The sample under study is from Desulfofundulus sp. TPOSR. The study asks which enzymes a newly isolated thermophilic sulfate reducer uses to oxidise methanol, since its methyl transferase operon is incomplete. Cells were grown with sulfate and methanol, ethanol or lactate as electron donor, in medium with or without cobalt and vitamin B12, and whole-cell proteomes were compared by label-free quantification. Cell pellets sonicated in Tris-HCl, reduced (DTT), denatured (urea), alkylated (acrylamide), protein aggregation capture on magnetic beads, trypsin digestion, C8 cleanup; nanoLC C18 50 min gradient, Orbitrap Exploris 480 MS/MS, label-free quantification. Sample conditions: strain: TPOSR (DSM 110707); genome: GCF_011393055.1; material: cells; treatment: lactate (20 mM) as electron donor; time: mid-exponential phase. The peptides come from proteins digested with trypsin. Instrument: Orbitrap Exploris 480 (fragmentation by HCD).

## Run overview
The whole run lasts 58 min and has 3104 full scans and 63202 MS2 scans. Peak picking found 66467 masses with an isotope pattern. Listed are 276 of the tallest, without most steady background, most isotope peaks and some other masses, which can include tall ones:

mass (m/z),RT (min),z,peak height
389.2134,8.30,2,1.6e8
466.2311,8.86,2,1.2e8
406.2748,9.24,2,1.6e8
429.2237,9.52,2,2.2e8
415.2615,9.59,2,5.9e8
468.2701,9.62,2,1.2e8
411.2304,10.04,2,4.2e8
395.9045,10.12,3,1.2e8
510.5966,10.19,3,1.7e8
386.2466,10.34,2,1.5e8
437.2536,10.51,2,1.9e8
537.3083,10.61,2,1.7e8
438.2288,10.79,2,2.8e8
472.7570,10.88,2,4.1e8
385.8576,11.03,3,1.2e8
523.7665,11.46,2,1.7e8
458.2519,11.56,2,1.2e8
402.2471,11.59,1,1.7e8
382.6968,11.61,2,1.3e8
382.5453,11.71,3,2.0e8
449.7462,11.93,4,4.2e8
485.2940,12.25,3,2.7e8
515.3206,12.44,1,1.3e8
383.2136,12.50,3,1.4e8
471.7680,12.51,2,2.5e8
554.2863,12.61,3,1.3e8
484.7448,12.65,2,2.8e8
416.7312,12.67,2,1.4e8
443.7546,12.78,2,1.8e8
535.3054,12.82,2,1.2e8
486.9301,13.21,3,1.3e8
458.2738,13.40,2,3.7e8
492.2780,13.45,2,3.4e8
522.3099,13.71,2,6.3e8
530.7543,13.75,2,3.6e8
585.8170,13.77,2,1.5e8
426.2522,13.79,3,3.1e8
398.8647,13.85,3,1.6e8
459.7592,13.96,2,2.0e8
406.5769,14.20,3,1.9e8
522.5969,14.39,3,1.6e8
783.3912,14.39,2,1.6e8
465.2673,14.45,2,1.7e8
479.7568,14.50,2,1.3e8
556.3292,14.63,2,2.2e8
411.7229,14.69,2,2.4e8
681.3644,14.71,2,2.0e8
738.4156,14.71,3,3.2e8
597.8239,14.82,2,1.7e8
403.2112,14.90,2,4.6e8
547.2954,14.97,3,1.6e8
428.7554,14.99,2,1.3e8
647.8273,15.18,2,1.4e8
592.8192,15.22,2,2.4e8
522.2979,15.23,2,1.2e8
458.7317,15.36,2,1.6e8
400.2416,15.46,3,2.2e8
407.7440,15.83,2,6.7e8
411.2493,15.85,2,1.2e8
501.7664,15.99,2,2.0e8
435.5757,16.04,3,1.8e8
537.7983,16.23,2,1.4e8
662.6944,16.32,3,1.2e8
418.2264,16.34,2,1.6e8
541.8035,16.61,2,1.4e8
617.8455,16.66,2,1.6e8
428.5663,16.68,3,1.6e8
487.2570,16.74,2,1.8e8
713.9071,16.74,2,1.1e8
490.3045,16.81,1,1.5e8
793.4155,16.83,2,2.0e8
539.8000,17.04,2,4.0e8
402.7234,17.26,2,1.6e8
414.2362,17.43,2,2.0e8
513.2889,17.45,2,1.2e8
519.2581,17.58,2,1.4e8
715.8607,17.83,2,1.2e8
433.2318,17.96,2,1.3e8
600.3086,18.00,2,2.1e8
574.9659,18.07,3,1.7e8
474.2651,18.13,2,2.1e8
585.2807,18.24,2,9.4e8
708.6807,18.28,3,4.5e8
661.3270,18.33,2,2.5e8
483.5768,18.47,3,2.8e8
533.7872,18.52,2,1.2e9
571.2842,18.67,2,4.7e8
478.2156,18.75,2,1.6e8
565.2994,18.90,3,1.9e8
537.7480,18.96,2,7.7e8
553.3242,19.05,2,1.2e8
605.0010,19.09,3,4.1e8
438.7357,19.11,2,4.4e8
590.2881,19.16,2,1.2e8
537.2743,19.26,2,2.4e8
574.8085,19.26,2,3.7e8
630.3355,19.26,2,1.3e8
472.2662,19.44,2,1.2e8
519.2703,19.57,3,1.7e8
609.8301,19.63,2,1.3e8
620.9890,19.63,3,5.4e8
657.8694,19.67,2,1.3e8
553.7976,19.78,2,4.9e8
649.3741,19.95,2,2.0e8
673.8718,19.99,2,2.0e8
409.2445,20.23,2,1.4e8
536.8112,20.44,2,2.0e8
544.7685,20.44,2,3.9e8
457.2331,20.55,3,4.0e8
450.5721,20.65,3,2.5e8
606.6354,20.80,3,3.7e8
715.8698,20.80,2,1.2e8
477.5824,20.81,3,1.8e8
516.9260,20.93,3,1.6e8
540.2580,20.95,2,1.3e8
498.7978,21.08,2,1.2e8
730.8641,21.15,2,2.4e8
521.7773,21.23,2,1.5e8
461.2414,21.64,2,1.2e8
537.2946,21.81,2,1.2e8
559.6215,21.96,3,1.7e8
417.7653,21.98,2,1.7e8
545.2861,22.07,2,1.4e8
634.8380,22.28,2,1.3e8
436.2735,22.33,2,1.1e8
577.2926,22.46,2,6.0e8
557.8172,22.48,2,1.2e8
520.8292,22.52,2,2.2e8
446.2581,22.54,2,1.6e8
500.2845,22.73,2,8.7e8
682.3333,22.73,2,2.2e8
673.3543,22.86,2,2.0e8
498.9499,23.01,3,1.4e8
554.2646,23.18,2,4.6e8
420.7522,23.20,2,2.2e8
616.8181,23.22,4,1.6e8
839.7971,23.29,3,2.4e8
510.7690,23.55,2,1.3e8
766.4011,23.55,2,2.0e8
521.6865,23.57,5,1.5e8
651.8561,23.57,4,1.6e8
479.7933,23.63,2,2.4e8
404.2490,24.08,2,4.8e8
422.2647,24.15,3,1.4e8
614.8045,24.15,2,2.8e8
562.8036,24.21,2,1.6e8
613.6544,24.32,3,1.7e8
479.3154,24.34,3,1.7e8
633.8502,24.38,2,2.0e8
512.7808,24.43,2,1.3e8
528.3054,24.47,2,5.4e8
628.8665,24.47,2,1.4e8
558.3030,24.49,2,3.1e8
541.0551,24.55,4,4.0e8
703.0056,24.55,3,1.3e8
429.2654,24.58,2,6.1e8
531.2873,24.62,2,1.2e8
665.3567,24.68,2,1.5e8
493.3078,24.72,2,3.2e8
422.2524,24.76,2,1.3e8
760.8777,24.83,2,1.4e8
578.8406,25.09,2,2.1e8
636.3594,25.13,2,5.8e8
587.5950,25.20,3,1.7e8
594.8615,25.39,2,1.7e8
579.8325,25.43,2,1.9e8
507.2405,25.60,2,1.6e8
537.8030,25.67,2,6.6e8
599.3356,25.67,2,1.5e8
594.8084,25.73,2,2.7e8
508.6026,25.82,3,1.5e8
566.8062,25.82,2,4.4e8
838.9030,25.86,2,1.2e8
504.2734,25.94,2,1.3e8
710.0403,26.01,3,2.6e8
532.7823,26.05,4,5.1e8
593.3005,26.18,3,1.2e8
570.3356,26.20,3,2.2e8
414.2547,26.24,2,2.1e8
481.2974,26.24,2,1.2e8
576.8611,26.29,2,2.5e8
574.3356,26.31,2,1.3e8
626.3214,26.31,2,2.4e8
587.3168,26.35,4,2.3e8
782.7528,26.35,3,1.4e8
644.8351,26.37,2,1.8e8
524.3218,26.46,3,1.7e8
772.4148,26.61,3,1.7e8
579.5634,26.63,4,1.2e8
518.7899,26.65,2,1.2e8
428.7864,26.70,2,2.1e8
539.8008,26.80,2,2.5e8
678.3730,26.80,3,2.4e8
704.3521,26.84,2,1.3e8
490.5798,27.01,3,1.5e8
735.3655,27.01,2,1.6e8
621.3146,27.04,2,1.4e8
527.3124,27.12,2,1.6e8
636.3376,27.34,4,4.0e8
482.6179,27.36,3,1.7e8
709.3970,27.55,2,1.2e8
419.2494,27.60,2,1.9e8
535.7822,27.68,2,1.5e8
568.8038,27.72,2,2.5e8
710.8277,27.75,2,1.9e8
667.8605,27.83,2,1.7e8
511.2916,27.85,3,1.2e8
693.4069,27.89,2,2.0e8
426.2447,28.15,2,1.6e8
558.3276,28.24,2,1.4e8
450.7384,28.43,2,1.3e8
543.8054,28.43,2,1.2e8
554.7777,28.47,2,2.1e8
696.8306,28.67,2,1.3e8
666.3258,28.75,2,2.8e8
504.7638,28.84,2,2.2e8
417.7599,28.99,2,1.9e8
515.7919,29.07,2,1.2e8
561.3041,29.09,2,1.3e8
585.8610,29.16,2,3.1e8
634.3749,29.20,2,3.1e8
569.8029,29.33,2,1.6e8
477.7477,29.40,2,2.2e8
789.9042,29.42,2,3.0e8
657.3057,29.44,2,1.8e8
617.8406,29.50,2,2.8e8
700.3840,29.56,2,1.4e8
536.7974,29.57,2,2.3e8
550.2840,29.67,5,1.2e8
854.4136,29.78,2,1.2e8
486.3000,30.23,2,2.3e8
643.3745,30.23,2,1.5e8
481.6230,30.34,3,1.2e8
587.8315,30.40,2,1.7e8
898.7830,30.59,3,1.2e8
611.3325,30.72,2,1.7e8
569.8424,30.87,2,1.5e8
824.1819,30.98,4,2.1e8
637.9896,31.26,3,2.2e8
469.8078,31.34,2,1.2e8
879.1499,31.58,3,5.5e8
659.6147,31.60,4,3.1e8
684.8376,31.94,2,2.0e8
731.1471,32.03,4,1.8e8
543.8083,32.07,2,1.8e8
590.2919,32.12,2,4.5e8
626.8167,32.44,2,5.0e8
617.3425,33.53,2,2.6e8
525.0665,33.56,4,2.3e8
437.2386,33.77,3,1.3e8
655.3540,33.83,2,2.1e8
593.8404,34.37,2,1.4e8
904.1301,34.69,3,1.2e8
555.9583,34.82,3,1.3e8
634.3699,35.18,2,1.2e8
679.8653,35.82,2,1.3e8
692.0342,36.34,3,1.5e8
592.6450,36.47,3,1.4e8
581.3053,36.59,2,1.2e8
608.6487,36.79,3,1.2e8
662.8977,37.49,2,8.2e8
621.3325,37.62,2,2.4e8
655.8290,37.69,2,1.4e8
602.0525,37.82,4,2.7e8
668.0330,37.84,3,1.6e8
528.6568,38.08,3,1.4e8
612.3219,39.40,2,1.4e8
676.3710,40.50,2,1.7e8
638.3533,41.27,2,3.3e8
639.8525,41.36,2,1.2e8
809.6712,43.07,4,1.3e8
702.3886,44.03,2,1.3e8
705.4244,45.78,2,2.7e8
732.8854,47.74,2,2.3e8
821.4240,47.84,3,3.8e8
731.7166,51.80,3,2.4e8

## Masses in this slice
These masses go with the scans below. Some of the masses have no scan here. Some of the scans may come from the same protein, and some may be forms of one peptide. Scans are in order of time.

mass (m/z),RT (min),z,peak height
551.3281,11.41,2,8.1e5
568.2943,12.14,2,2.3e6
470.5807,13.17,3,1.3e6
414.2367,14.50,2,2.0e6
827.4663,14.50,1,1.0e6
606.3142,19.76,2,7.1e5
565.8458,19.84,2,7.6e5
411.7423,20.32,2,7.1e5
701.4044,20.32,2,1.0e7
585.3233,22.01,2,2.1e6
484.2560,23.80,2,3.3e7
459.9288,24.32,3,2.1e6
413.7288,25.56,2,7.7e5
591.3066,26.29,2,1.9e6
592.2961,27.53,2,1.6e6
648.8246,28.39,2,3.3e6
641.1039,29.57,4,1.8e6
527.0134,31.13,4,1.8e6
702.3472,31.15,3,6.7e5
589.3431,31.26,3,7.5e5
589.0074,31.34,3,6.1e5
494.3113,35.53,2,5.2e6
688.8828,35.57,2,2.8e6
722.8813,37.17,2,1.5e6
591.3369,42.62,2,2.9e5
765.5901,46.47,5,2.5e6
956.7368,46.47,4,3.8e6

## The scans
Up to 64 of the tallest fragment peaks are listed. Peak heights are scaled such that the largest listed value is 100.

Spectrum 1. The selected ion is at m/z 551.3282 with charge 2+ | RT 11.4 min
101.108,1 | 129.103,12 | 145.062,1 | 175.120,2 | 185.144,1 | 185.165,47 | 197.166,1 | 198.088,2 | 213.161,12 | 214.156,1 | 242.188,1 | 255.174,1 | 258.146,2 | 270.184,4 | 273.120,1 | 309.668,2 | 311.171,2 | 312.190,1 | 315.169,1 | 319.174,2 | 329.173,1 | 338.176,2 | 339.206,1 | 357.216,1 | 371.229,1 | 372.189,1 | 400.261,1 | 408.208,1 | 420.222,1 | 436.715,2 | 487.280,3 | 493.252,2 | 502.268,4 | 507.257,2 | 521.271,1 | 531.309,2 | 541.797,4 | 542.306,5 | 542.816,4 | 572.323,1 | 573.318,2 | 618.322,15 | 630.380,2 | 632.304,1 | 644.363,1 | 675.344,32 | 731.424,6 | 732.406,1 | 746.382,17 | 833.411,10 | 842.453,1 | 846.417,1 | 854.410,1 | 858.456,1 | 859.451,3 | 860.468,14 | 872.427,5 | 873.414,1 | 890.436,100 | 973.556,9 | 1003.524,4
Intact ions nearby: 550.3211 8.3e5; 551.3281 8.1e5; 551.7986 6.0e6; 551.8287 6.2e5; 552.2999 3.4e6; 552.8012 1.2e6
Potential peptides: {"KLETVMRPK": "90%"}
Source protein: Uncharacterized protein (SAMN02745219_03440, A0A1M6MHQ3, Desulfofundulus thermosubterraneus)
Ions assigned:
* 101.11 = a1+
* 129.10 = y1-H2O+
* 242.19 = b2+
* 357.22 = y6-H2O++
* 371.23 = b3+
* 400.26 = y3+
* 487.28 = y8++
* 531.31 = y4+
* 542.82 = prec-NH3++
* 630.38 = y5+
* 731.42 = y6+
* 842.45 = y7-H2O+
* 860.47 = y7+
* 973.56 = y8+
Probably mixed in: VIGSAGPTTSGR [z=2] - y1+ 175.12, b2+ 213.16, b3+ 270.18, y3+ 319.17, y4+ 420.22, y5+ 521.27, y6+ 618.32, y7+ 675.34, y8+ 746.38, y9+ 833.41, y10+ 890.44, y11+ 1003.52

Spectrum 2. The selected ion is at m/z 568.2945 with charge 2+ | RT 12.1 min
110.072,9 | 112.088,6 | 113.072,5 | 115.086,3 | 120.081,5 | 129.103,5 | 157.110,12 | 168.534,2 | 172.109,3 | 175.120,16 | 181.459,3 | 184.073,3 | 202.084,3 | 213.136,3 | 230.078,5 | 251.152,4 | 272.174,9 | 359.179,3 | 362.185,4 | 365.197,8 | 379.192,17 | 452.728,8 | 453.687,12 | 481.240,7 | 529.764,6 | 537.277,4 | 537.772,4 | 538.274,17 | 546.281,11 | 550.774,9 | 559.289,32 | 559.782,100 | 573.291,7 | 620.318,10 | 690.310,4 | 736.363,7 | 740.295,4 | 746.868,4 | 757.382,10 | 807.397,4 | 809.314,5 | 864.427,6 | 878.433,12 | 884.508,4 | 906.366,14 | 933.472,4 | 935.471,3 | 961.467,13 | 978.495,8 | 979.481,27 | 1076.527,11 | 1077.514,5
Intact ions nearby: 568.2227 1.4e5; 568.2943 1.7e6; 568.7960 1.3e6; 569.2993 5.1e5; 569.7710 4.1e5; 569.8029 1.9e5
Potential peptides: {"RTAAYGHFGR": "99%"}
Source protein: S-adenosylmethionine synthase (metK, A0A1M6I210, Desulfofundulus thermosubterraneus)
Ions assigned:
* 110.07 = imm H
* 112.09 = imm R-NH3
* 120.08 = imm F
* 157.11 = y1-H2O+
* 175.12 = y1+
* 362.19 = y3-NH3+
* 379.19 = b7++
* 452.73 = b8++
* 481.24 = b9++
* 546.28 = b5-NH3+
* 559.29 = prec-H2O++
* 559.78 = prec-NH3++
* 573.29 = y5+
* 620.32 = b6+
* 736.36 = y6+
* 757.38 = b7+
* 807.40 = y7+
* 878.43 = y8+
* 933.47 = a9+
* 961.47 = b9+
* 979.48 = y9+

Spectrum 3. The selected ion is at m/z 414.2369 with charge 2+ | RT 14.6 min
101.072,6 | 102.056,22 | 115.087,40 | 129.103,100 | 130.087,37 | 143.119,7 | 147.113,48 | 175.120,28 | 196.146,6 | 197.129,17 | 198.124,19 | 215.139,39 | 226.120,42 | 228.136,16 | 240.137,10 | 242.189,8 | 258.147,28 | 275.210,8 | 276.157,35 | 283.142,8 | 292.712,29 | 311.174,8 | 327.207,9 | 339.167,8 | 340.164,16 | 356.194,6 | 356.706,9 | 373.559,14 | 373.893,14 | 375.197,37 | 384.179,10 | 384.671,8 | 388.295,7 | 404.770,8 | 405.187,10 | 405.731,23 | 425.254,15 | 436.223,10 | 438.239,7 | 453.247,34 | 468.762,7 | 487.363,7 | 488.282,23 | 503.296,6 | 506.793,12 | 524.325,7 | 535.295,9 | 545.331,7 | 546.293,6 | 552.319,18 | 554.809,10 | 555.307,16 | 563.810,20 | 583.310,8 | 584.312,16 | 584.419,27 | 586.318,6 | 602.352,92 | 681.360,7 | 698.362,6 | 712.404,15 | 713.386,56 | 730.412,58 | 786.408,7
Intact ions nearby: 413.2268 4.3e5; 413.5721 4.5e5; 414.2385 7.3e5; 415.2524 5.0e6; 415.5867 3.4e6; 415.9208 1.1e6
Potential peptides: {"PQGGIVEK": "99%"}
Source protein: Large ribosomal subunit protein uL24 (rplX, A0A1M6G8N8, Desulfofundulus thermosubterraneus)
Ions assigned:
* 101.07 = imm Q
* 102.06 = imm E
* 129.10 = y1-H2O+
* 130.09 = y1-NH3+
* 147.11 = y1+
* 198.12 = a2+
* 226.12 = b2+
* 228.14 = internal GGI
* 258.15 = y2-H2O+
* 276.16 = y2+
* 283.14 = b3+
* 327.21 = internal GGIV
* 340.16 = b4+
* 356.19 = internal QGGI
* 356.71 = y7-H2O++
* 425.25 = a5+
* 436.22 = b5-NH3+
* 453.25 = b5+
* 524.33 = a6+
* 535.30 = b6-NH3+
* 545.33 = y5+
* 552.32 = b6+
* 602.35 = y6+
* 681.36 = b7+
* 712.40 = y7-H2O+
* 713.39 = y7-NH3+
* 730.41 = y7+

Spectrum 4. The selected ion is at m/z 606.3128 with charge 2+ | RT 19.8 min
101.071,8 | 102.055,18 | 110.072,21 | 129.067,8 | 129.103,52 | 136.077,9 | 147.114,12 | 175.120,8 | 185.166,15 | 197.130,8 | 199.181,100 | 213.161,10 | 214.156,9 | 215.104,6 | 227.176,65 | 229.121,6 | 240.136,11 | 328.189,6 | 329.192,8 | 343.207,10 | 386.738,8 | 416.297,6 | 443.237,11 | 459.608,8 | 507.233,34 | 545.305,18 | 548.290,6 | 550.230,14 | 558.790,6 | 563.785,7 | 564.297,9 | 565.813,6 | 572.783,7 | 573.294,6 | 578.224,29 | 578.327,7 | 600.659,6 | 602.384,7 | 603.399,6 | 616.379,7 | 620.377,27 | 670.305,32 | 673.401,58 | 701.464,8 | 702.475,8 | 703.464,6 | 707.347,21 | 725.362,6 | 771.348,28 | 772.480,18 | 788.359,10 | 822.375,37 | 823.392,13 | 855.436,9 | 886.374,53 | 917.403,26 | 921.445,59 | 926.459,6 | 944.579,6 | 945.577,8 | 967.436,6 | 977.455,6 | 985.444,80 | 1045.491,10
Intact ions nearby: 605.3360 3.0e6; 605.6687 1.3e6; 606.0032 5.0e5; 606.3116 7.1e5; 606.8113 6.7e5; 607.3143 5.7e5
Potential peptides: {"IIVDTYGGM(ox)AR": "99%"}
Source protein: S-adenosylmethionine synthase (metK, A0A1M6I210, Desulfofundulus thermosubterraneus)
Ions assigned:
* 136.08 = imm Y
* 175.12 = y1+
* 199.18 = a2+
* 227.18 = b2+
* 328.19 = internal IVD
* 329.19 = y3-CH4SO+
* 443.24 = y5-CH4SO+
* 507.23 = y5+
* 670.31 = y6+
* 707.35 = y7-CH4SO+
* 771.35 = y7+
* 822.38 = y8-CH4SO+
* 886.37 = y8+
* 921.45 = y9-CH4SO+
* 967.44 = y9-H2O+
* 985.44 = y9+

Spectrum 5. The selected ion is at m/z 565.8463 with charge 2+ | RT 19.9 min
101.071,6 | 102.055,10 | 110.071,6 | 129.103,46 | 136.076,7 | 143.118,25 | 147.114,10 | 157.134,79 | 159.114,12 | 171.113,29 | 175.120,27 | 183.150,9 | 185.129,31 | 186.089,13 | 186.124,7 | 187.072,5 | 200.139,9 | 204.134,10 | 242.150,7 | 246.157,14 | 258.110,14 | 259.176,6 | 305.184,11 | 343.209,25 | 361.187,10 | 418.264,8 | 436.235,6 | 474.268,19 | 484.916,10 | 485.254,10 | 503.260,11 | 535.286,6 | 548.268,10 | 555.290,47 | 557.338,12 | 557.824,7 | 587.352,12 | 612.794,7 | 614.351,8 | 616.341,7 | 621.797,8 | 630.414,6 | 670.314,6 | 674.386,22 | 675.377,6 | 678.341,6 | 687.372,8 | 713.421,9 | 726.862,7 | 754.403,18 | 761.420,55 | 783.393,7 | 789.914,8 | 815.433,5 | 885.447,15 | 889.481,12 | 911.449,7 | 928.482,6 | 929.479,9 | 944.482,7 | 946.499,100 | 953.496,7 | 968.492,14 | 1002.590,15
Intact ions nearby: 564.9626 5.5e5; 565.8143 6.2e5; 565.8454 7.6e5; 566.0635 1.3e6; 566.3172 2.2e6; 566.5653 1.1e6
Potential peptides: {"KGDTVLVLTGK": "80%", "KGDTVLVITGK": "5%"}
Mass alone cannot separate the I and L versions.
Source protein: Large ribosomal subunit protein uL24 (rplX, A0A1M6G8N8, Desulfofundulus thermosubterraneus)
Ions assigned under the best match:
* 129.10 = y1-H2O+
* 147.11 = y1+
* 186.12 = b2+
* 204.13 = y2+
* 305.18 = y3+
* 418.26 = y4+
* 557.34 = prec-NH3++
* 614.35 = b6+
* 630.41 = y6+
* 713.42 = b7+
* 1002.59 = y10+

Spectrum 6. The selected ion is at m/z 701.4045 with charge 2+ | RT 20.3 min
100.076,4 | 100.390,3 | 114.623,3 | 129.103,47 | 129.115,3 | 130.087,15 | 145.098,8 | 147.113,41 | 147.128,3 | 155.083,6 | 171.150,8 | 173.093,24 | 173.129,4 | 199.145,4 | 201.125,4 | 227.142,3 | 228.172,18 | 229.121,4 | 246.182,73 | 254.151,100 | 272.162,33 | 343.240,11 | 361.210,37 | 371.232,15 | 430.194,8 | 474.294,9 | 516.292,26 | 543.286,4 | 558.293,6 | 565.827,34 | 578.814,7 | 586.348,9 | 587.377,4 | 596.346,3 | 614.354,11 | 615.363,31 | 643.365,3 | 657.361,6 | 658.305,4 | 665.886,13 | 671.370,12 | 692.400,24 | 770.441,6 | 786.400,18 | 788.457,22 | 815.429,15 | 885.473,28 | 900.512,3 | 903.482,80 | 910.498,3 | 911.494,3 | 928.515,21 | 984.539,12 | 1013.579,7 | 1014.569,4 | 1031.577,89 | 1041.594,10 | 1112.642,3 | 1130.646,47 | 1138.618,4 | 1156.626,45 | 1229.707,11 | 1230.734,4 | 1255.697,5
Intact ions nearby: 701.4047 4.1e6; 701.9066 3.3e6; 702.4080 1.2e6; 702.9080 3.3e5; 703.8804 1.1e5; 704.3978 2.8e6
Potential peptides: {"ATVVKDSNLIDVK": "99%"}
Source protein: Uncharacterized protein involved in exopolysaccharide biosynthesis (SAMN02745219_03211, A0A1M6LQ02, Desulfofundulus thermosubterraneus)
Ions assigned:
* 129.10 = y1-H2O+
* 130.09 = y1-NH3+
* 145.10 = a2+
* 147.11 = y1+
* 155.08 = b2-H2O+
* 171.15 = internal VV-CO
* 173.09 = b2+
* 173.13 = internal TV-CO
* 199.15 = internal VV
* 201.13 = internal TV
* 228.17 = y2-H2O+
* 229.12 = internal ID
* 246.18 = y2+
* 254.15 = b3-H2O+
* 272.16 = b3+
* 361.21 = y3+
* 371.23 = b4+
* 430.19 = internal DSNL
* 474.29 = y4+
* 516.29 = y9++
* 565.83 = y10++
* 578.81 = b11++
* 587.38 = y5+
* 596.35 = b6-H2O+
* 614.35 = b6+
* 615.36 = y11++
* 665.89 = y12++
* 692.40 = prec-H2O++
* 770.44 = y7-H2O+
* 788.46 = y7+
* 815.43 = b8+
* 885.47 = y8-H2O+
* 903.48 = y8+
* 910.50 = b9-H2O+
* 911.49 = b9-NH3+
* 928.52 = b9+
* 1031.58 = y9+
* 1041.59 = b10+
* 1112.64 = y10-H2O+
* 1130.65 = y10+
* 1138.62 = b11-H2O+
* 1156.63 = b11+
* 1229.71 = y11+
* 1255.70 = b12+

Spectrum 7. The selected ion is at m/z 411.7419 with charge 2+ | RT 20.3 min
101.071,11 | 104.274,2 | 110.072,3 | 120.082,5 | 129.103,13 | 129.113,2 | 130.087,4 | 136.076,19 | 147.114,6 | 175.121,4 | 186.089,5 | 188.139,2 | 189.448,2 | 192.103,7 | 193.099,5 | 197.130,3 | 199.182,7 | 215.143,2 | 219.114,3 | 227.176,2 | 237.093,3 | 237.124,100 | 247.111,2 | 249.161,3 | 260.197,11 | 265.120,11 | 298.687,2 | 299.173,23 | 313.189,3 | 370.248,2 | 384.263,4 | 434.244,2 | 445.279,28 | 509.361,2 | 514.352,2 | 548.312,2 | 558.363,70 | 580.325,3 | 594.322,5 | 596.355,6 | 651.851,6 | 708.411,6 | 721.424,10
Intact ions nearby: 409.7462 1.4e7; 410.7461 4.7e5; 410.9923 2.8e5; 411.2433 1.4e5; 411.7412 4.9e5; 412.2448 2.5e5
Potential peptides: {"TYLGQLK": "98%"}
Source protein: Uncharacterized protein involved in exopolysaccharide biosynthesis (SAMN02745219_03211, A0A1M6LQ02, Desulfofundulus thermosubterraneus)
Ions assigned:
* 101.07 = imm Q
* 129.10 = y1-H2O+
* 130.09 = y1-NH3+
* 136.08 = imm Y
* 147.11 = y1+
* 186.09 = internal GQ
* 237.12 = a2+
* 247.11 = b2-H2O+
* 260.20 = y2+
* 265.12 = b2+
* 299.17 = internal LGQ
* 370.25 = y3-H2O+
* 445.28 = y4+
* 558.36 = y5+
* 721.42 = y6+

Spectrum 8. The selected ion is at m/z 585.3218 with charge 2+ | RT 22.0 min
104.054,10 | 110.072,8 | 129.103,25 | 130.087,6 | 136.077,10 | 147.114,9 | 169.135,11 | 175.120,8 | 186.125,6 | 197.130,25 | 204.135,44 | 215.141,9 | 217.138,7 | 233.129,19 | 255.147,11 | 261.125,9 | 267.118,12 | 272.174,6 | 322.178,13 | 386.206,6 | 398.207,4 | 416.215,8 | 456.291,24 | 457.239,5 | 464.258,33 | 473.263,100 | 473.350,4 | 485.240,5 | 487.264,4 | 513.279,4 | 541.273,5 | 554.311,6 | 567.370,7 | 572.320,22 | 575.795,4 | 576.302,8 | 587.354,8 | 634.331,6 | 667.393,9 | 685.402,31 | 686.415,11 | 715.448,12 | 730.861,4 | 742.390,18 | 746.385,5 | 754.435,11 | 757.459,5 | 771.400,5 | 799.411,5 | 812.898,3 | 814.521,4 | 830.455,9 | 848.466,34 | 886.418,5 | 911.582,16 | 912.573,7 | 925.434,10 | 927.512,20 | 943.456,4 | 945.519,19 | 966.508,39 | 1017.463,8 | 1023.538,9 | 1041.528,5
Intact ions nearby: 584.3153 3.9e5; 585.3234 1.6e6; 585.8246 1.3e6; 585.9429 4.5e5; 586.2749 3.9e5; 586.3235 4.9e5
Potential peptides: {"(pyro)-ELPYLRPDGK": "65%", "(pyro)-EIPYLRPDGK": "5%", "something unlisted": "30%"}
Mass alone cannot separate the I and L versions.
Source protein: S-adenosylmethionine synthase (metK, A0A1M6I210, Desulfofundulus thermosubterraneus), if the peptide is right
Ions assigned under the best match:
* 129.10 = y1-H2O+
* 130.09 = y1-NH3+
* 136.08 = imm Y
* 147.11 = y1+
* 186.13 = y2-H2O+
* 197.13 = a2+
* 204.14 = y2+
* 233.13 = internal PY-CO
* 261.13 = internal PY
* 322.18 = b3+
* 398.21 = y4-H2O+
* 416.22 = y4+
* 464.26 = y8-H2O++
* 473.26 = y8++
* 485.24 = b4+
* 554.31 = y5-H2O+
* 572.32 = y5+
* 667.39 = y6-H2O+
* 685.40 = y6+
* 742.39 = internal PYLRPD
* 754.44 = b6+
* 830.46 = y7-H2O+
* 848.47 = y7+
* 927.51 = y8-H2O+
* 945.52 = y8+
* 966.51 = b8+
* 1023.54 = b9+

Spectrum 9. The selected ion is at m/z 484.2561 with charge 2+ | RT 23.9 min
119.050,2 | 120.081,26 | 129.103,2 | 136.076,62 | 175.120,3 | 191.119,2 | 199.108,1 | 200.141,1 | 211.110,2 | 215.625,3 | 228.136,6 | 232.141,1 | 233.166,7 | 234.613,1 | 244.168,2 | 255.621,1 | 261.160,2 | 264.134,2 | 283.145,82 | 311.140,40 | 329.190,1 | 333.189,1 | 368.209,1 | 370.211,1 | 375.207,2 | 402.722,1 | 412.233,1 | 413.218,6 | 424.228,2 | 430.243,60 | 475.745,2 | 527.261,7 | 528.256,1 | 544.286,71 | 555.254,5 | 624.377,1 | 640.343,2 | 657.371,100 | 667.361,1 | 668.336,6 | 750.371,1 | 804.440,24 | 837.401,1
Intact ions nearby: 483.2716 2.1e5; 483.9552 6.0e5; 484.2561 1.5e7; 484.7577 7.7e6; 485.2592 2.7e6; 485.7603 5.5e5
Potential peptides: {"YFINPTGR": "99%"}
Source protein: S-adenosylmethionine synthase (metK, A0A1M6I210, Desulfofundulus thermosubterraneus)
Ions assigned:
* 120.08 = imm F
* 136.08 = imm Y
* 175.12 = y1+
* 199.11 = internal PT
* 200.14 = internal IN-CO
* 215.63 = y4++
* 228.14 = internal IN
* 232.14 = y2+
* 233.17 = internal FI-CO
* 261.16 = internal FI
* 264.13 = y5-NH3++
* 283.15 = a2+
* 311.14 = b2+
* 329.19 = y6++
* 333.19 = y3+
* 375.21 = internal FIN
* 402.72 = y7++
* 412.23 = y4-H2O+
* 413.22 = y4-NH3+
* 424.23 = b3+
* 430.24 = y4+
* 475.75 = prec-NH3++
* 527.26 = y5-NH3+
* 544.29 = y5+
* 640.34 = y6-NH3+
* 657.37 = y6+
* 804.44 = y7+

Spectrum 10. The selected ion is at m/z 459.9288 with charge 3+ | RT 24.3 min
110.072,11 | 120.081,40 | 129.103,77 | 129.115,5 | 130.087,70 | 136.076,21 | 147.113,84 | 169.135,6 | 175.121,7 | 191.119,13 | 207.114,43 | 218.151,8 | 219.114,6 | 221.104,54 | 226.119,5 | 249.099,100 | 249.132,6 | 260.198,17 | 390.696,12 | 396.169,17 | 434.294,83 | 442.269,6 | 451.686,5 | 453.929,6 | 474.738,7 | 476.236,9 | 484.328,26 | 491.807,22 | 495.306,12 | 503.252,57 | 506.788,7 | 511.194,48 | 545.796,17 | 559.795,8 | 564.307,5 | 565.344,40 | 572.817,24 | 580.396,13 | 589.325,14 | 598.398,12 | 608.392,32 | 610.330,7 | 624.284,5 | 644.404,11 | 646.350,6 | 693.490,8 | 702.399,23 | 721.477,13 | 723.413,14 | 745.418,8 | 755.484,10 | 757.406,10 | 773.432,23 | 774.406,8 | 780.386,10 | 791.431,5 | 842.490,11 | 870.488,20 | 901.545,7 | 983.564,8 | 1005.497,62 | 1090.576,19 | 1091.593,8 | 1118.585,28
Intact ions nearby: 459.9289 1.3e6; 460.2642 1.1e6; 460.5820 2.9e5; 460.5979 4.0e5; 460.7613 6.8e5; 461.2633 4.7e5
Potential peptides: {"(pyro)-EHFDLRPAGIIK": "75%", "something unlisted": "25%"}
Source protein: S-adenosylmethionine synthase (metK, A0A1M6I210, Desulfofundulus thermosubterraneus), if the peptide is right
Ions assigned:
* 110.07 = imm H
* 120.08 = imm F
* 129.10 = y1-H2O+
* 129.12 = imm R
* 130.09 = y1-NH3+
* 147.11 = y1+
* 221.10 = a2+
* 226.12 = internal PAG
* 249.10 = b2+
* 260.20 = y2+
* 390.70 = b6++
* 396.17 = b3+
* 434.29 = y8++
* 453.93 = prec-H2O+++
* 474.74 = b8++
* 491.81 = y9++
* 503.25 = b9++
* 511.19 = b4+
* 559.80 = b10++
* 565.34 = y10++
* 598.40 = y6+
* 624.28 = b5+
* 780.39 = b6+
* 1005.50 = b9+
* 1118.59 = b10+

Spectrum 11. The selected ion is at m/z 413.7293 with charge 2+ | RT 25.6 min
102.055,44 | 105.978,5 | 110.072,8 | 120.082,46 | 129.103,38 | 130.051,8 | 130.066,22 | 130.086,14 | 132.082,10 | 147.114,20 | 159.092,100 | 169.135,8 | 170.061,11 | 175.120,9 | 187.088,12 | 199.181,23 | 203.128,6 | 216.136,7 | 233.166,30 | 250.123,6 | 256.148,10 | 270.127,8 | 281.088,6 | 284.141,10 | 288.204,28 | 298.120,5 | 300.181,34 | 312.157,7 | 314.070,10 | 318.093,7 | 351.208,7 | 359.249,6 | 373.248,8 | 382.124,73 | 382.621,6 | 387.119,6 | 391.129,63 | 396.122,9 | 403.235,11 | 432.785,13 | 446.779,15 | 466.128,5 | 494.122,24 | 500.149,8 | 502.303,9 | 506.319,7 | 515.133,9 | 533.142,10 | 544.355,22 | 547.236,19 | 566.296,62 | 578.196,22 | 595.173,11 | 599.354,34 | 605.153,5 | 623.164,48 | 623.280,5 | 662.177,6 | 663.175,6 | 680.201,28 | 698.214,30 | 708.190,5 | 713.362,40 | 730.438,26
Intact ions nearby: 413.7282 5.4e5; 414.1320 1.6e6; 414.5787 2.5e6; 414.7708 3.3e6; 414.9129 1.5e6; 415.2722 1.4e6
Potential peptides: {"LFGSAGFK": "95%"}
Source protein: Acetoin utilization protein AcuA (SAMN02745219_00276, A0A1M6B1N5, Desulfofundulus thermosubterraneus)
Ions assigned:
* 120.08 = imm F
* 129.10 = y1-H2O+
* 130.09 = y1-NH3+
* 147.11 = y1+
* 233.17 = a2+
* 351.21 = y3+
* 566.30 = y6+
* 713.36 = y7+

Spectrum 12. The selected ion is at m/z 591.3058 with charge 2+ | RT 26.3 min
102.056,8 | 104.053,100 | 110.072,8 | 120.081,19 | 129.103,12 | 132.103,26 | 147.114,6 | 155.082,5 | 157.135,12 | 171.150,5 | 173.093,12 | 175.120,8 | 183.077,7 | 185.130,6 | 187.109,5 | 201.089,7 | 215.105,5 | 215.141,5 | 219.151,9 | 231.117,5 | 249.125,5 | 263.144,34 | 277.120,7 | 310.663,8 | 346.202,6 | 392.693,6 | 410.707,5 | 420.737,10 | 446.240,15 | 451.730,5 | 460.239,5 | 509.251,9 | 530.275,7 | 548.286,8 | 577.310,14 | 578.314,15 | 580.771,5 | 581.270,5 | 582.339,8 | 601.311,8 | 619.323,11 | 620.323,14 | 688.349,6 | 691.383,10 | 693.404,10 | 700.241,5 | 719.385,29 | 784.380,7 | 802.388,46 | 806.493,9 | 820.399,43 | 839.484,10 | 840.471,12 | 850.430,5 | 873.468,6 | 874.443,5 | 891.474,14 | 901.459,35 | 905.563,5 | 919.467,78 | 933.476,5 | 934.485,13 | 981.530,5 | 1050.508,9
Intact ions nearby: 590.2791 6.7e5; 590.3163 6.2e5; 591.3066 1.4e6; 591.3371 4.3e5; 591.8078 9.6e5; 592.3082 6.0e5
Potential peptides: {"EAPIHASNVML": "99%"}
Source protein: Large ribosomal subunit protein uL24 (rplX, A0A1M6G8N8, Desulfofundulus thermosubterraneus)
Ions assigned:
* 102.06 = a1+
* 104.05 = imm M
* 110.07 = imm H
* 132.10 = y1+
* 173.09 = a2+
* 183.08 = b2-H2O+
* 201.09 = b2+
* 231.12 = internal VM
* 263.14 = y2+
* 410.71 = b8++
* 460.24 = b9++
* 530.28 = b5-H2O+
* 548.29 = b5+
* 601.31 = b6-H2O+
* 619.32 = b6+
* 688.35 = b7-H2O+
* 802.39 = b8-H2O+
* 820.40 = b8+
* 891.47 = a9+
* 901.46 = b9-H2O+
* 919.47 = b9+
* 981.53 = y9+
* 1050.51 = b10+

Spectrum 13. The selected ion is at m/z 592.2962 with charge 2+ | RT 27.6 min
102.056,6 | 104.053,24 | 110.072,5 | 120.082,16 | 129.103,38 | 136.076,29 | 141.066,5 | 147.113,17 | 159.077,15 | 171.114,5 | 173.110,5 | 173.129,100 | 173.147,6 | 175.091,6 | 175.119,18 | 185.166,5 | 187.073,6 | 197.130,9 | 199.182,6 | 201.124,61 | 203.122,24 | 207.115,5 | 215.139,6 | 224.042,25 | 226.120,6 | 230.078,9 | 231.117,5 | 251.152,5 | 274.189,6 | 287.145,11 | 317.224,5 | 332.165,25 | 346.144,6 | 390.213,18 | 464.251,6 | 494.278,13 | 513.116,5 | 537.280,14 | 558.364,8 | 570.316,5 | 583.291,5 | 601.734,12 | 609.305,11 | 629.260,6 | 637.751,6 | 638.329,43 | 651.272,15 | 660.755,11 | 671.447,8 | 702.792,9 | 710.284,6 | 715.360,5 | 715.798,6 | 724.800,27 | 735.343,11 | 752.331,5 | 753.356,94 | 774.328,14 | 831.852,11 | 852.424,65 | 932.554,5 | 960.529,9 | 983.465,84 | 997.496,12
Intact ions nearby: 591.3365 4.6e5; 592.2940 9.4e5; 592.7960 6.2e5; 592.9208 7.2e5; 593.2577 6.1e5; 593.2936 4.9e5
Potential peptides: {"SIMVDTFGTGR": "99%"}
Source protein: S-adenosylmethionine synthase (metK, A0A1M6I210, Desulfofundulus thermosubterraneus)
Ions assigned:
* 104.05 = imm M
* 120.08 = imm F
* 141.07 = internal GT-H2O
* 159.08 = internal GT
* 173.13 = a2+
* 175.12 = y1+
* 201.12 = b2+
* 203.12 = internal MV-CO
* 231.12 = internal MV
* 332.17 = b3+
* 346.14 = internal MVD
* 390.21 = y4+
* 537.28 = y5+
* 583.29 = prec-H2O++
* 638.33 = y6+
* 735.34 = y7-H2O+
* 753.36 = y7+
* 852.42 = y8+
* 983.47 = y9+

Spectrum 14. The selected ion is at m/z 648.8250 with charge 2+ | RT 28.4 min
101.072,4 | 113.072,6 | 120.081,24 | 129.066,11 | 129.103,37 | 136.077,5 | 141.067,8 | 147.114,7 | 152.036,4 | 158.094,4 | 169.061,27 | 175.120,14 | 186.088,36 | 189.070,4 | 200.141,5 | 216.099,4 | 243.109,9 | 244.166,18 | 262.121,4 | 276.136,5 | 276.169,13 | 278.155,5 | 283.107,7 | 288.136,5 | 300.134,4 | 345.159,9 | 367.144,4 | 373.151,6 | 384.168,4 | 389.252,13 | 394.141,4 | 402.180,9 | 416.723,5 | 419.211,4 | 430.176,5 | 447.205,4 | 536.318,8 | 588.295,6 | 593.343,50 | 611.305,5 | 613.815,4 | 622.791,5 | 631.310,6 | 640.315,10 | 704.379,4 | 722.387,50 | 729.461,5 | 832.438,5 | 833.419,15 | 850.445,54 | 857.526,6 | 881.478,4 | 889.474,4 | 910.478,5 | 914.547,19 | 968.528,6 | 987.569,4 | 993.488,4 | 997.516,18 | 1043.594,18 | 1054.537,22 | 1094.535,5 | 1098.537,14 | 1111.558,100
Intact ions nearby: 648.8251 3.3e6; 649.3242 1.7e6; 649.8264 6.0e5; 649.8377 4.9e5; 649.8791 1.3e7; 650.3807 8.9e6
Potential peptides: {"GQGGFQEGFLTR": "99%"}
Source protein: Uncharacterized protein (SAMN02745219_03440, A0A1M6MHQ3, Desulfofundulus thermosubterraneus)
Ions assigned:
* 101.07 = imm Q
* 120.08 = imm F
* 158.09 = a2+
* 169.06 = b2-NH3+
* 175.12 = y1+
* 186.09 = b2+
* 243.11 = b3+
* 262.12 = internal GGF
* 276.14 = internal FQ
* 276.17 = y2+
* 283.11 = b4-NH3+
* 300.13 = b4+
* 389.25 = y3+
* 416.72 = y7-H2O++
* 430.18 = b5-NH3+
* 447.21 = b5+
* 536.32 = y4+
* 593.34 = y5+
* 611.31 = y11-H2O++
* 640.32 = prec-NH3++
* 704.38 = y6-H2O+
* 722.39 = y6+
* 832.44 = y7-H2O+
* 833.42 = y7-NH3+
* 850.45 = y7+
* 997.52 = y8+
* 1054.54 = y9+
* 1094.54 = y10-NH3+
* 1111.56 = y10+

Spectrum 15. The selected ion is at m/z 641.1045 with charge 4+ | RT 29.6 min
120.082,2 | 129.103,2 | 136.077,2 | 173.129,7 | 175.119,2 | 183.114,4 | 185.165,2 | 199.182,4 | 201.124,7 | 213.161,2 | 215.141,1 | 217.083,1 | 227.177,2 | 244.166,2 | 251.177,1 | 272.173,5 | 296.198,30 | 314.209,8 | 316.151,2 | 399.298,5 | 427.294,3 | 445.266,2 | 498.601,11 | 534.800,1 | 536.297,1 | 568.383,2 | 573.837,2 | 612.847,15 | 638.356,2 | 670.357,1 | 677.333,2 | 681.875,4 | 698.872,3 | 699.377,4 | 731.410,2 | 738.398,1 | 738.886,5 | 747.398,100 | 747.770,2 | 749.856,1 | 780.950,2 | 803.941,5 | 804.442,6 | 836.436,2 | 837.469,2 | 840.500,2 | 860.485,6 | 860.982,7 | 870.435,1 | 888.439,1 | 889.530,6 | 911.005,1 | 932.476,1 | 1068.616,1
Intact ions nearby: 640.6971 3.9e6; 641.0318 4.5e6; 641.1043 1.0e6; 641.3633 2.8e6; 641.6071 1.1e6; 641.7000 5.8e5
Potential peptides: {"SIDLGDTSVIVVSEASVPSHPVKPK": "90%"}
Source protein: Uncharacterized protein involved in exopolysaccharide biosynthesis (SAMN02745219_03211, A0A1M6LQ02, Desulfofundulus thermosubterraneus)
Ions assigned:
* 129.10 = y1-H2O+
* 173.13 = a2+
* 183.11 = b2-H2O+
* 201.12 = b2+
* 244.17 = y2+
* 316.15 = b3+
* 445.27 = y8++
* 568.38 = y5+
* 573.84 = y11++
* 638.36 = y12++
* 681.88 = y13++
* 731.41 = y14++
* 780.95 = y15++
* 888.44 = b9+
* 889.53 = y8+

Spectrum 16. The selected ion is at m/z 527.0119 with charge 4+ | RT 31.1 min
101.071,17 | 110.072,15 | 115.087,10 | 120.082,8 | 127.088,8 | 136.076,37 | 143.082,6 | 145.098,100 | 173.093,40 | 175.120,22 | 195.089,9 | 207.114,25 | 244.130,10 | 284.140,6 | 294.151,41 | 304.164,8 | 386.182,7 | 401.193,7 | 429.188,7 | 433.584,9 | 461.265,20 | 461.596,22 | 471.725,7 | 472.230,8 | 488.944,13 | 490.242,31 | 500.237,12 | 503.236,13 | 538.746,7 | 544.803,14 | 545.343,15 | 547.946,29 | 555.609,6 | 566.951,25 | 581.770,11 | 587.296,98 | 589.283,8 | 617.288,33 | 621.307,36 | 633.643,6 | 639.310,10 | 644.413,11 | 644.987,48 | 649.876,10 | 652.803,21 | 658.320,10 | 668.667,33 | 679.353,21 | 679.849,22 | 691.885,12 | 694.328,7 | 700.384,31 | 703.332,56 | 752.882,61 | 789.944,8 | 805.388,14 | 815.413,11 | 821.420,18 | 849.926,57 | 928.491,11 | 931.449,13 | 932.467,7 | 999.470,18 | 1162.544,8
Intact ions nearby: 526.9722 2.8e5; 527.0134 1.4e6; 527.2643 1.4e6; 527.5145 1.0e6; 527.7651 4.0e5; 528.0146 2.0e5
Potential peptides: {"TAAYGHFGRTDIDLPWER": "99%"}
Source protein: S-adenosylmethionine synthase (metK, A0A1M6I210, Desulfofundulus thermosubterraneus)
Ions assigned:
* 110.07 = imm H
* 115.09 = internal AA-CO
* 120.08 = imm F
* 136.08 = imm Y
* 143.08 = internal AA
* 145.10 = a2+
* 173.09 = b2+
* 175.12 = y1+
* 195.09 = internal GH
* 244.13 = b3+
* 284.14 = internal PW
* 294.15 = y4++
* 304.16 = y2+
* 429.19 = internal AYGH
* 472.23 = y3-H2O+
* 490.24 = y3+
* 547.95 = y13+++
* 566.95 = y14+++
* 587.30 = y4+
* 589.28 = b11++
* 621.31 = y15+++
* 644.99 = y16+++
* 668.67 = y17+++
* 679.35 = y11++
* 679.85 = y11++ iso1
* 694.33 = b13-H2O++
* 700.38 = y5+
* 703.33 = b13++
* 752.88 = y12++
* 815.41 = y6+
* 821.42 = y13++
* 849.93 = y14++
* 928.49 = y7+
* 931.45 = y15++

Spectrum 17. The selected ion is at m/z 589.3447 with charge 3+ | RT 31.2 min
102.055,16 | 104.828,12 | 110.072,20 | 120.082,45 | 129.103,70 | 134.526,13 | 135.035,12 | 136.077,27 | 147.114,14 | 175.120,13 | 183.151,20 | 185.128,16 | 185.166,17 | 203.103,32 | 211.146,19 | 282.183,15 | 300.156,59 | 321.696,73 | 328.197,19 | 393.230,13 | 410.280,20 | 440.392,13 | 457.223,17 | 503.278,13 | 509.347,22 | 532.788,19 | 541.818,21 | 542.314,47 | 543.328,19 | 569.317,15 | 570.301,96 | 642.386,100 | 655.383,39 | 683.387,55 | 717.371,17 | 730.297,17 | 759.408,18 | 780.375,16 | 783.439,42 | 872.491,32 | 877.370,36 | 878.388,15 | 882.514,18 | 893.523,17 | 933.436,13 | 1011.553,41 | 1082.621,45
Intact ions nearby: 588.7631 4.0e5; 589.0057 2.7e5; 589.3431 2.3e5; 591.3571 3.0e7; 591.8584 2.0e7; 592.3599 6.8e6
Potential peptides: {"ERGNLIPILQQVQEK picked at isotope +1": "90%"}
Source protein: NADH-quinone oxidoreductase subunit E (SAMN02745219_01616, A0A1M6G3Y3, Desulfofundulus thermosubterraneus)
Ions assigned:
* 102.06 = a1+
* 129.10 = y1-H2O+
* 147.11 = y1+
* 457.22 = b4+
* 503.28 = y4+
* 541.82 = y9++
* 570.30 = b5+
* 683.39 = b6+
* 759.41 = y6+
* 872.49 = y7+
* 893.52 = b8+
* 1082.62 = y9+

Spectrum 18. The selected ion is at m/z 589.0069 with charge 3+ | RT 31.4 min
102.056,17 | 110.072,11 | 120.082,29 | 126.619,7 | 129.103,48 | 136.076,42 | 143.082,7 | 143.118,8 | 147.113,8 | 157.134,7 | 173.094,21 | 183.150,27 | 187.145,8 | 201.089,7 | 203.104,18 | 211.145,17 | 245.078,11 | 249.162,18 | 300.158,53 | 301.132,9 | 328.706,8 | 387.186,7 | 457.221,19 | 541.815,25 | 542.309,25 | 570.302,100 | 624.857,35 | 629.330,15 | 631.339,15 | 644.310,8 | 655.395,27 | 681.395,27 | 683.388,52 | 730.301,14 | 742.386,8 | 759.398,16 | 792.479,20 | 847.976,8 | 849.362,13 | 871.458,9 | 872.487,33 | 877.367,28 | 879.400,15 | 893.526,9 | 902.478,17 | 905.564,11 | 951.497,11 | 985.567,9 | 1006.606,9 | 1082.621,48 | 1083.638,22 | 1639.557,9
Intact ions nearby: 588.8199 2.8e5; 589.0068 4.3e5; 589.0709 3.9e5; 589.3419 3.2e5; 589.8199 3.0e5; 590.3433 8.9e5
Potential peptides: {"ERGNLIPILQQVQEK": "99%"}
Source protein: NADH-quinone oxidoreductase subunit E (SAMN02745219_01616, A0A1M6G3Y3, Desulfofundulus thermosubterraneus)
Ions assigned:
* 102.06 = a1+
* 129.10 = y1-H2O+
* 147.11 = y1+
* 387.19 = y3-NH3+
* 457.22 = b4+
* 541.82 = y9++
* 542.31 = a5+
* 570.30 = b5+
* 631.34 = y5+
* 655.40 = a6+
* 681.40 = b12++
* 683.39 = b6+
* 742.39 = y6-NH3+
* 759.40 = y6+
* 872.49 = y7+
* 893.53 = b8+
* 985.57 = y8+
* 1006.61 = b9+
* 1082.62 = y9+

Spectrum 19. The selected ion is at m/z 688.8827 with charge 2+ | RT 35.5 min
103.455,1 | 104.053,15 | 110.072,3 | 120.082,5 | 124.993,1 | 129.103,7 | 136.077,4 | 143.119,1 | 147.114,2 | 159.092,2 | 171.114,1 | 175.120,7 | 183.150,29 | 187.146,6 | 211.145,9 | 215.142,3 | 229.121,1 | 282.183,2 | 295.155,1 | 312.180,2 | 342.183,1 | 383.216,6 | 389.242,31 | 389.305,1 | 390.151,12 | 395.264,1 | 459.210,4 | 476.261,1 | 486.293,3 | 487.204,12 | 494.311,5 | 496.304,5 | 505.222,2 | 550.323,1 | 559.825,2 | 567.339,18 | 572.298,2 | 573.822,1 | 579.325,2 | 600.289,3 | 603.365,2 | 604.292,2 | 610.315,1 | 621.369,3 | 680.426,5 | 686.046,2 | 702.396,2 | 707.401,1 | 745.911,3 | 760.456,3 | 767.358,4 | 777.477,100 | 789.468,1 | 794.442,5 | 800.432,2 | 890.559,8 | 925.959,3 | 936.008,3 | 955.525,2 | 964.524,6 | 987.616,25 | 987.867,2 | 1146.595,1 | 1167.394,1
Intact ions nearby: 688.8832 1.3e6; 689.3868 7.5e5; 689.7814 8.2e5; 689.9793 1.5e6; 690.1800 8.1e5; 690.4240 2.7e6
Potential peptides: {"(pyro)-EFMPLPIALAHR": "75%", "something unlisted": "25%"}
Source protein: S-adenosylmethionine synthase (metK, A0A1M6I210, Desulfofundulus thermosubterraneus), if the peptide is right
Ions assigned:
* 104.05 = imm M
* 110.07 = imm H
* 120.08 = imm F
* 175.12 = y1+
* 183.15 = internal PL-CO
* 211.15 = internal PL
* 282.18 = internal PIA
* 295.16 = y2-NH3+
* 312.18 = y2+
* 342.18 = internal MPL
* 383.22 = y3+
* 389.24 = y7++
* 390.15 = b3+
* 459.21 = a4+
* 487.20 = b4+
* 494.31 = y9++
* 496.30 = y4+
* 567.34 = y5+
* 600.29 = b5+
* 603.37 = internal PIALAH
* 680.43 = y6+
* 760.46 = y7-NH3+
* 777.48 = y7+
* 890.56 = y8+
* 987.62 = y9+

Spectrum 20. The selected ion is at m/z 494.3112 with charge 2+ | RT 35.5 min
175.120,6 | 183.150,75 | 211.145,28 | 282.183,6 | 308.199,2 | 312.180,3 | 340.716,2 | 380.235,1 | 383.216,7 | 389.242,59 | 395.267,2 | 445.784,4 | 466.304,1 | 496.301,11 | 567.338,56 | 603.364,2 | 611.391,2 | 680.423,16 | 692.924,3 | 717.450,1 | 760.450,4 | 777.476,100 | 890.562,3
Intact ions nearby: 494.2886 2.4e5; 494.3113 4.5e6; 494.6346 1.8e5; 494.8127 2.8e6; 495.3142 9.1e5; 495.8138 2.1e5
Potential peptides: {"PLPIALAHR": "99%"}
Source protein: S-adenosylmethionine synthase (metK, A0A1M6I210, Desulfofundulus thermosubterraneus)
Ions assigned:
* 175.12 = y1+
* 183.15 = a2+
* 211.15 = b2+
* 282.18 = internal PIA
* 308.20 = b3+
* 312.18 = y2+
* 340.72 = y6++
* 383.22 = y3+
* 389.24 = y7++
* 395.27 = internal LPIA
* 445.78 = y8++
* 466.30 = internal PIALA
* 496.30 = y4+
* 567.34 = y5+
* 603.36 = internal PIALAH
* 680.42 = y6+
* 760.45 = y7-NH3+
* 777.48 = y7+
* 890.56 = y8+

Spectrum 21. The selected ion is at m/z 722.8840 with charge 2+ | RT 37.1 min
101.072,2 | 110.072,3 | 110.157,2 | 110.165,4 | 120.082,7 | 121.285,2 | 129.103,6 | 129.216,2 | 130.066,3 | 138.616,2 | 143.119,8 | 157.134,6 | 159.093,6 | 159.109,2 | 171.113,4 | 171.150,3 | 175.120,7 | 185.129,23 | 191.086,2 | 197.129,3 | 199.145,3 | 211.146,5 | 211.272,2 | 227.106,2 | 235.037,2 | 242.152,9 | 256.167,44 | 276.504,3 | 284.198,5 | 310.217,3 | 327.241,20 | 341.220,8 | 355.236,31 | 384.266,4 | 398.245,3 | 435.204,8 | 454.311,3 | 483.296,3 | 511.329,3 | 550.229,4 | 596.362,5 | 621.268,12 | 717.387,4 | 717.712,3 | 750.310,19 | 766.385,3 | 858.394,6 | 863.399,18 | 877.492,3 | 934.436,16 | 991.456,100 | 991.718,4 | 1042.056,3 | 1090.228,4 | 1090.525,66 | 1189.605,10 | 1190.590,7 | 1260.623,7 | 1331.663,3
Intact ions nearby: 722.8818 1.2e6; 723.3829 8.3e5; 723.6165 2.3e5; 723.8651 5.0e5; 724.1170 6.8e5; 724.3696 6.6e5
Potential peptides: {"LAAVVGALEADMER": "99%"}
Source protein: Uncharacterized protein (SAMN02745219_03440, A0A1M6MHQ3, Desulfofundulus thermosubterraneus)
Ions assigned:
* 143.12 = internal AV-CO
* 157.13 = a2+
* 171.11 = internal AV
* 171.15 = internal VV-CO
* 175.12 = y1+
* 185.13 = b2+
* 199.15 = internal VV
* 242.15 = internal AAV
* 256.17 = b3+
* 327.24 = a4+
* 341.22 = internal AAVV
* 355.24 = b4+
* 435.20 = y3+
* 454.31 = b5+
* 511.33 = b6+
* 550.23 = y4+
* 621.27 = y5+
* 750.31 = y6+
* 863.40 = y7+
* 934.44 = y8+
* 991.46 = y9+
* 1090.53 = y10+
* 1189.61 = y11+
* 1260.62 = y12+
* 1331.66 = y13+

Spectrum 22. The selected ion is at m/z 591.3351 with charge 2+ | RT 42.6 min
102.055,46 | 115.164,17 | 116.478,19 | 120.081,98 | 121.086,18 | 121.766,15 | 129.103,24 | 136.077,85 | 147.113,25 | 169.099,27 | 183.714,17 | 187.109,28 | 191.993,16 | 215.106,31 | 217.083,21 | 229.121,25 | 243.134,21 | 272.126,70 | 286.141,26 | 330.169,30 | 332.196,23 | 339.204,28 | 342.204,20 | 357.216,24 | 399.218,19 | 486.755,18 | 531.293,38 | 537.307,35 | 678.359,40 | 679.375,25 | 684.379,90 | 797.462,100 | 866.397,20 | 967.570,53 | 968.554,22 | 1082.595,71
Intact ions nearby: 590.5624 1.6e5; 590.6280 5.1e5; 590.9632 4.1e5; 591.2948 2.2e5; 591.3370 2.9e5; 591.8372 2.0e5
Potential peptides: {"VDGLLFSFGVK": "99%"}
Source protein: NADH-quinone oxidoreductase subunit E (SAMN02745219_01616, A0A1M6G3Y3, Desulfofundulus thermosubterraneus)
Ions assigned:
* 120.08 = imm F
* 121.09 = imm F iso1
* 129.10 = y1-H2O+
* 147.11 = y1+
* 187.11 = a2+
* 215.11 = b2+
* 272.13 = b3+
* 286.14 = internal DGL
* 537.31 = y5+
* 684.38 = y6+
* 797.46 = y7+
* 967.57 = y9+
* 1082.60 = y10+

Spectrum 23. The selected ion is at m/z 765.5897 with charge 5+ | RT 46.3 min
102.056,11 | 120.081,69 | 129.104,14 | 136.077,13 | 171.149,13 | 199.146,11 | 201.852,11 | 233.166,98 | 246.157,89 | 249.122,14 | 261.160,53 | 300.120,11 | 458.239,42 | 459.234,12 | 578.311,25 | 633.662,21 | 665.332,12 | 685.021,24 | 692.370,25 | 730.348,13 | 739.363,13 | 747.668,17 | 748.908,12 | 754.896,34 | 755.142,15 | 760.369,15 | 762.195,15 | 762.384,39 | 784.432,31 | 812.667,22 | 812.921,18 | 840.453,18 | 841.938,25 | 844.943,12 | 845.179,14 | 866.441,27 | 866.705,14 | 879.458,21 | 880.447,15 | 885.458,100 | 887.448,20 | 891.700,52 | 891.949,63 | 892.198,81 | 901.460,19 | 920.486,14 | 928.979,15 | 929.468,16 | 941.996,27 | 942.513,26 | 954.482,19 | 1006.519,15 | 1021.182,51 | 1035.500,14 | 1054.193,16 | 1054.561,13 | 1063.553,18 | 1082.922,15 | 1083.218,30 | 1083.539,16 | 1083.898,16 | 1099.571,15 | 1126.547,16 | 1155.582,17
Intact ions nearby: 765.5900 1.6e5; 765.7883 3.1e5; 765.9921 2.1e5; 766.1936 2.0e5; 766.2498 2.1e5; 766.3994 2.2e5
Potential peptides: {"LFTSESVTEGHPDKVADQISDAILDEIIARDPDAR": "90%"}
Source protein: S-adenosylmethionine synthase (metK, A0A1M6I210, Desulfofundulus thermosubterraneus)
Ions assigned:
* 102.06 = imm E
* 120.08 = imm F
* 233.17 = a2+
* 246.16 = y2+
* 261.16 = b2+
* 458.24 = y4+
* 578.31 = y10++
* 692.37 = y12++
* 748.91 = y13++
* 762.20 = prec-NH3^5
* 784.43 = y14++
* 841.94 = y15++
* 879.46 = y24+++
* 885.46 = y16++
* 942.00 = y17++
* 1063.55 = y19++

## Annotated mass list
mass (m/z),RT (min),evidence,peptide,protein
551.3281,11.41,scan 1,KLETVMRPK,Uncharacterized protein (A0A1M6MHQ3)
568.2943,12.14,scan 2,RTAAYGHFGR,metK
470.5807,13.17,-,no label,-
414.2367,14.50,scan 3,PQGGIVEK,rplX
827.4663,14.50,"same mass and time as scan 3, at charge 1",PQGGIVEK,rplX
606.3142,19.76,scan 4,IIVDTYGGM(ox)AR,metK
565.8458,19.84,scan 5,KGDTVLVLTGK (I or L uncertain),rplX
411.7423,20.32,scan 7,TYLGQLK,Uncharacterized protein involved in exopolysaccharide biosynthesis (A0A1M6LQ02)
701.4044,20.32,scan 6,ATVVKDSNLIDVK,Uncharacterized protein involved in exopolysaccharide biosynthesis (A0A1M6LQ02)
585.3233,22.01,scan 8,(pyro)-ELPYLRPDGK (uncertain),"metK, if the peptide is right"
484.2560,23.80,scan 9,YFINPTGR,metK
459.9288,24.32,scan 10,(pyro)-EHFDLRPAGIIK (uncertain),"metK, if the peptide is right"
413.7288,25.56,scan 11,LFGSAGFK,Acetoin utilization protein AcuA (A0A1M6B1N5)
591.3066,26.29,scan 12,EAPIHASNVML,rplX
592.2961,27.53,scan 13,SIMVDTFGTGR,metK
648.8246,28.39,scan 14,GQGGFQEGFLTR,Uncharacterized protein (A0A1M6MHQ3)
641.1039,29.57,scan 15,SIDLGDTSVIVVSEASVPSHPVKPK,Uncharacterized protein involved in exopolysaccharide biosynthesis (A0A1M6LQ02)
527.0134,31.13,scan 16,TAAYGHFGRTDIDLPWER,metK
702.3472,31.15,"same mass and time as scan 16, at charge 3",TAAYGHFGRTDIDLPWER,metK
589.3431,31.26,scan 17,ERGNLIPILQQVQEK picked at isotope +1,NADH-quinone oxidoreductase subunit E (A0A1M6G3Y3)
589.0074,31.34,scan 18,ERGNLIPILQQVQEK,NADH-quinone oxidoreductase subunit E (A0A1M6G3Y3)
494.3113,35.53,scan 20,PLPIALAHR,metK
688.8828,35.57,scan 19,(pyro)-EFMPLPIALAHR (uncertain),"metK, if the peptide is right"
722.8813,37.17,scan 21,LAAVVGALEADMER,Uncharacterized protein (A0A1M6MHQ3)
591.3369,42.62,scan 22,VDGLLFSFGVK,NADH-quinone oxidoreductase subunit E (A0A1M6G3Y3)
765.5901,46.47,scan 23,LFTSESVTEGHPDKVADQISDAILDEIIARDPDAR,metK
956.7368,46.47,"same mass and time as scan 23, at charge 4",LFTSESVTEGHPDKVADQISDAILDEIIARDPDAR,metK

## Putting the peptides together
- Scans 1, 14 and 21: 3 peptides of Uncharacterized protein (SAMN02745219_03440, A0A1M6MHQ3, Desulfofundulus thermosubterraneus). These scans cover residues 96-121 and 231-239 of its 280 residues.
- Scans 2, 4, 9, 13, 16, 20 and 23: 7 peptides of S-adenosylmethionine synthase (metK, A0A1M6I210, Desulfofundulus thermosubterraneus). These scans cover residues 5-39, 147-155, 234-241, 258-268, 321-331 and 365-383 of its 396 residues. Scans 8, 10 and 19 may belong here too.
- Scans 3, 5 and 12: 3 peptides of Large ribosomal subunit protein uL24 (rplX, A0A1M6G8N8, Desulfofundulus thermosubterraneus). These scans cover residues 8-18 and 55-73 of its 106 residues.
- Scans 6, 7 and 15: 3 peptides of Uncharacterized protein involved in exopolysaccharide biosynthesis (SAMN02745219_03211, A0A1M6LQ02, Desulfofundulus thermosubterraneus). These scans cover residues 102-108, 138-150 and 366-390 of its 453 residues.
- Scans 17, 18 and 22: 2 peptides of NADH-quinone oxidoreductase subunit E (SAMN02745219_01616, A0A1M6G3Y3, Desulfofundulus thermosubterraneus). These scans cover residues 25-39 and 151-161 of its 176 residues.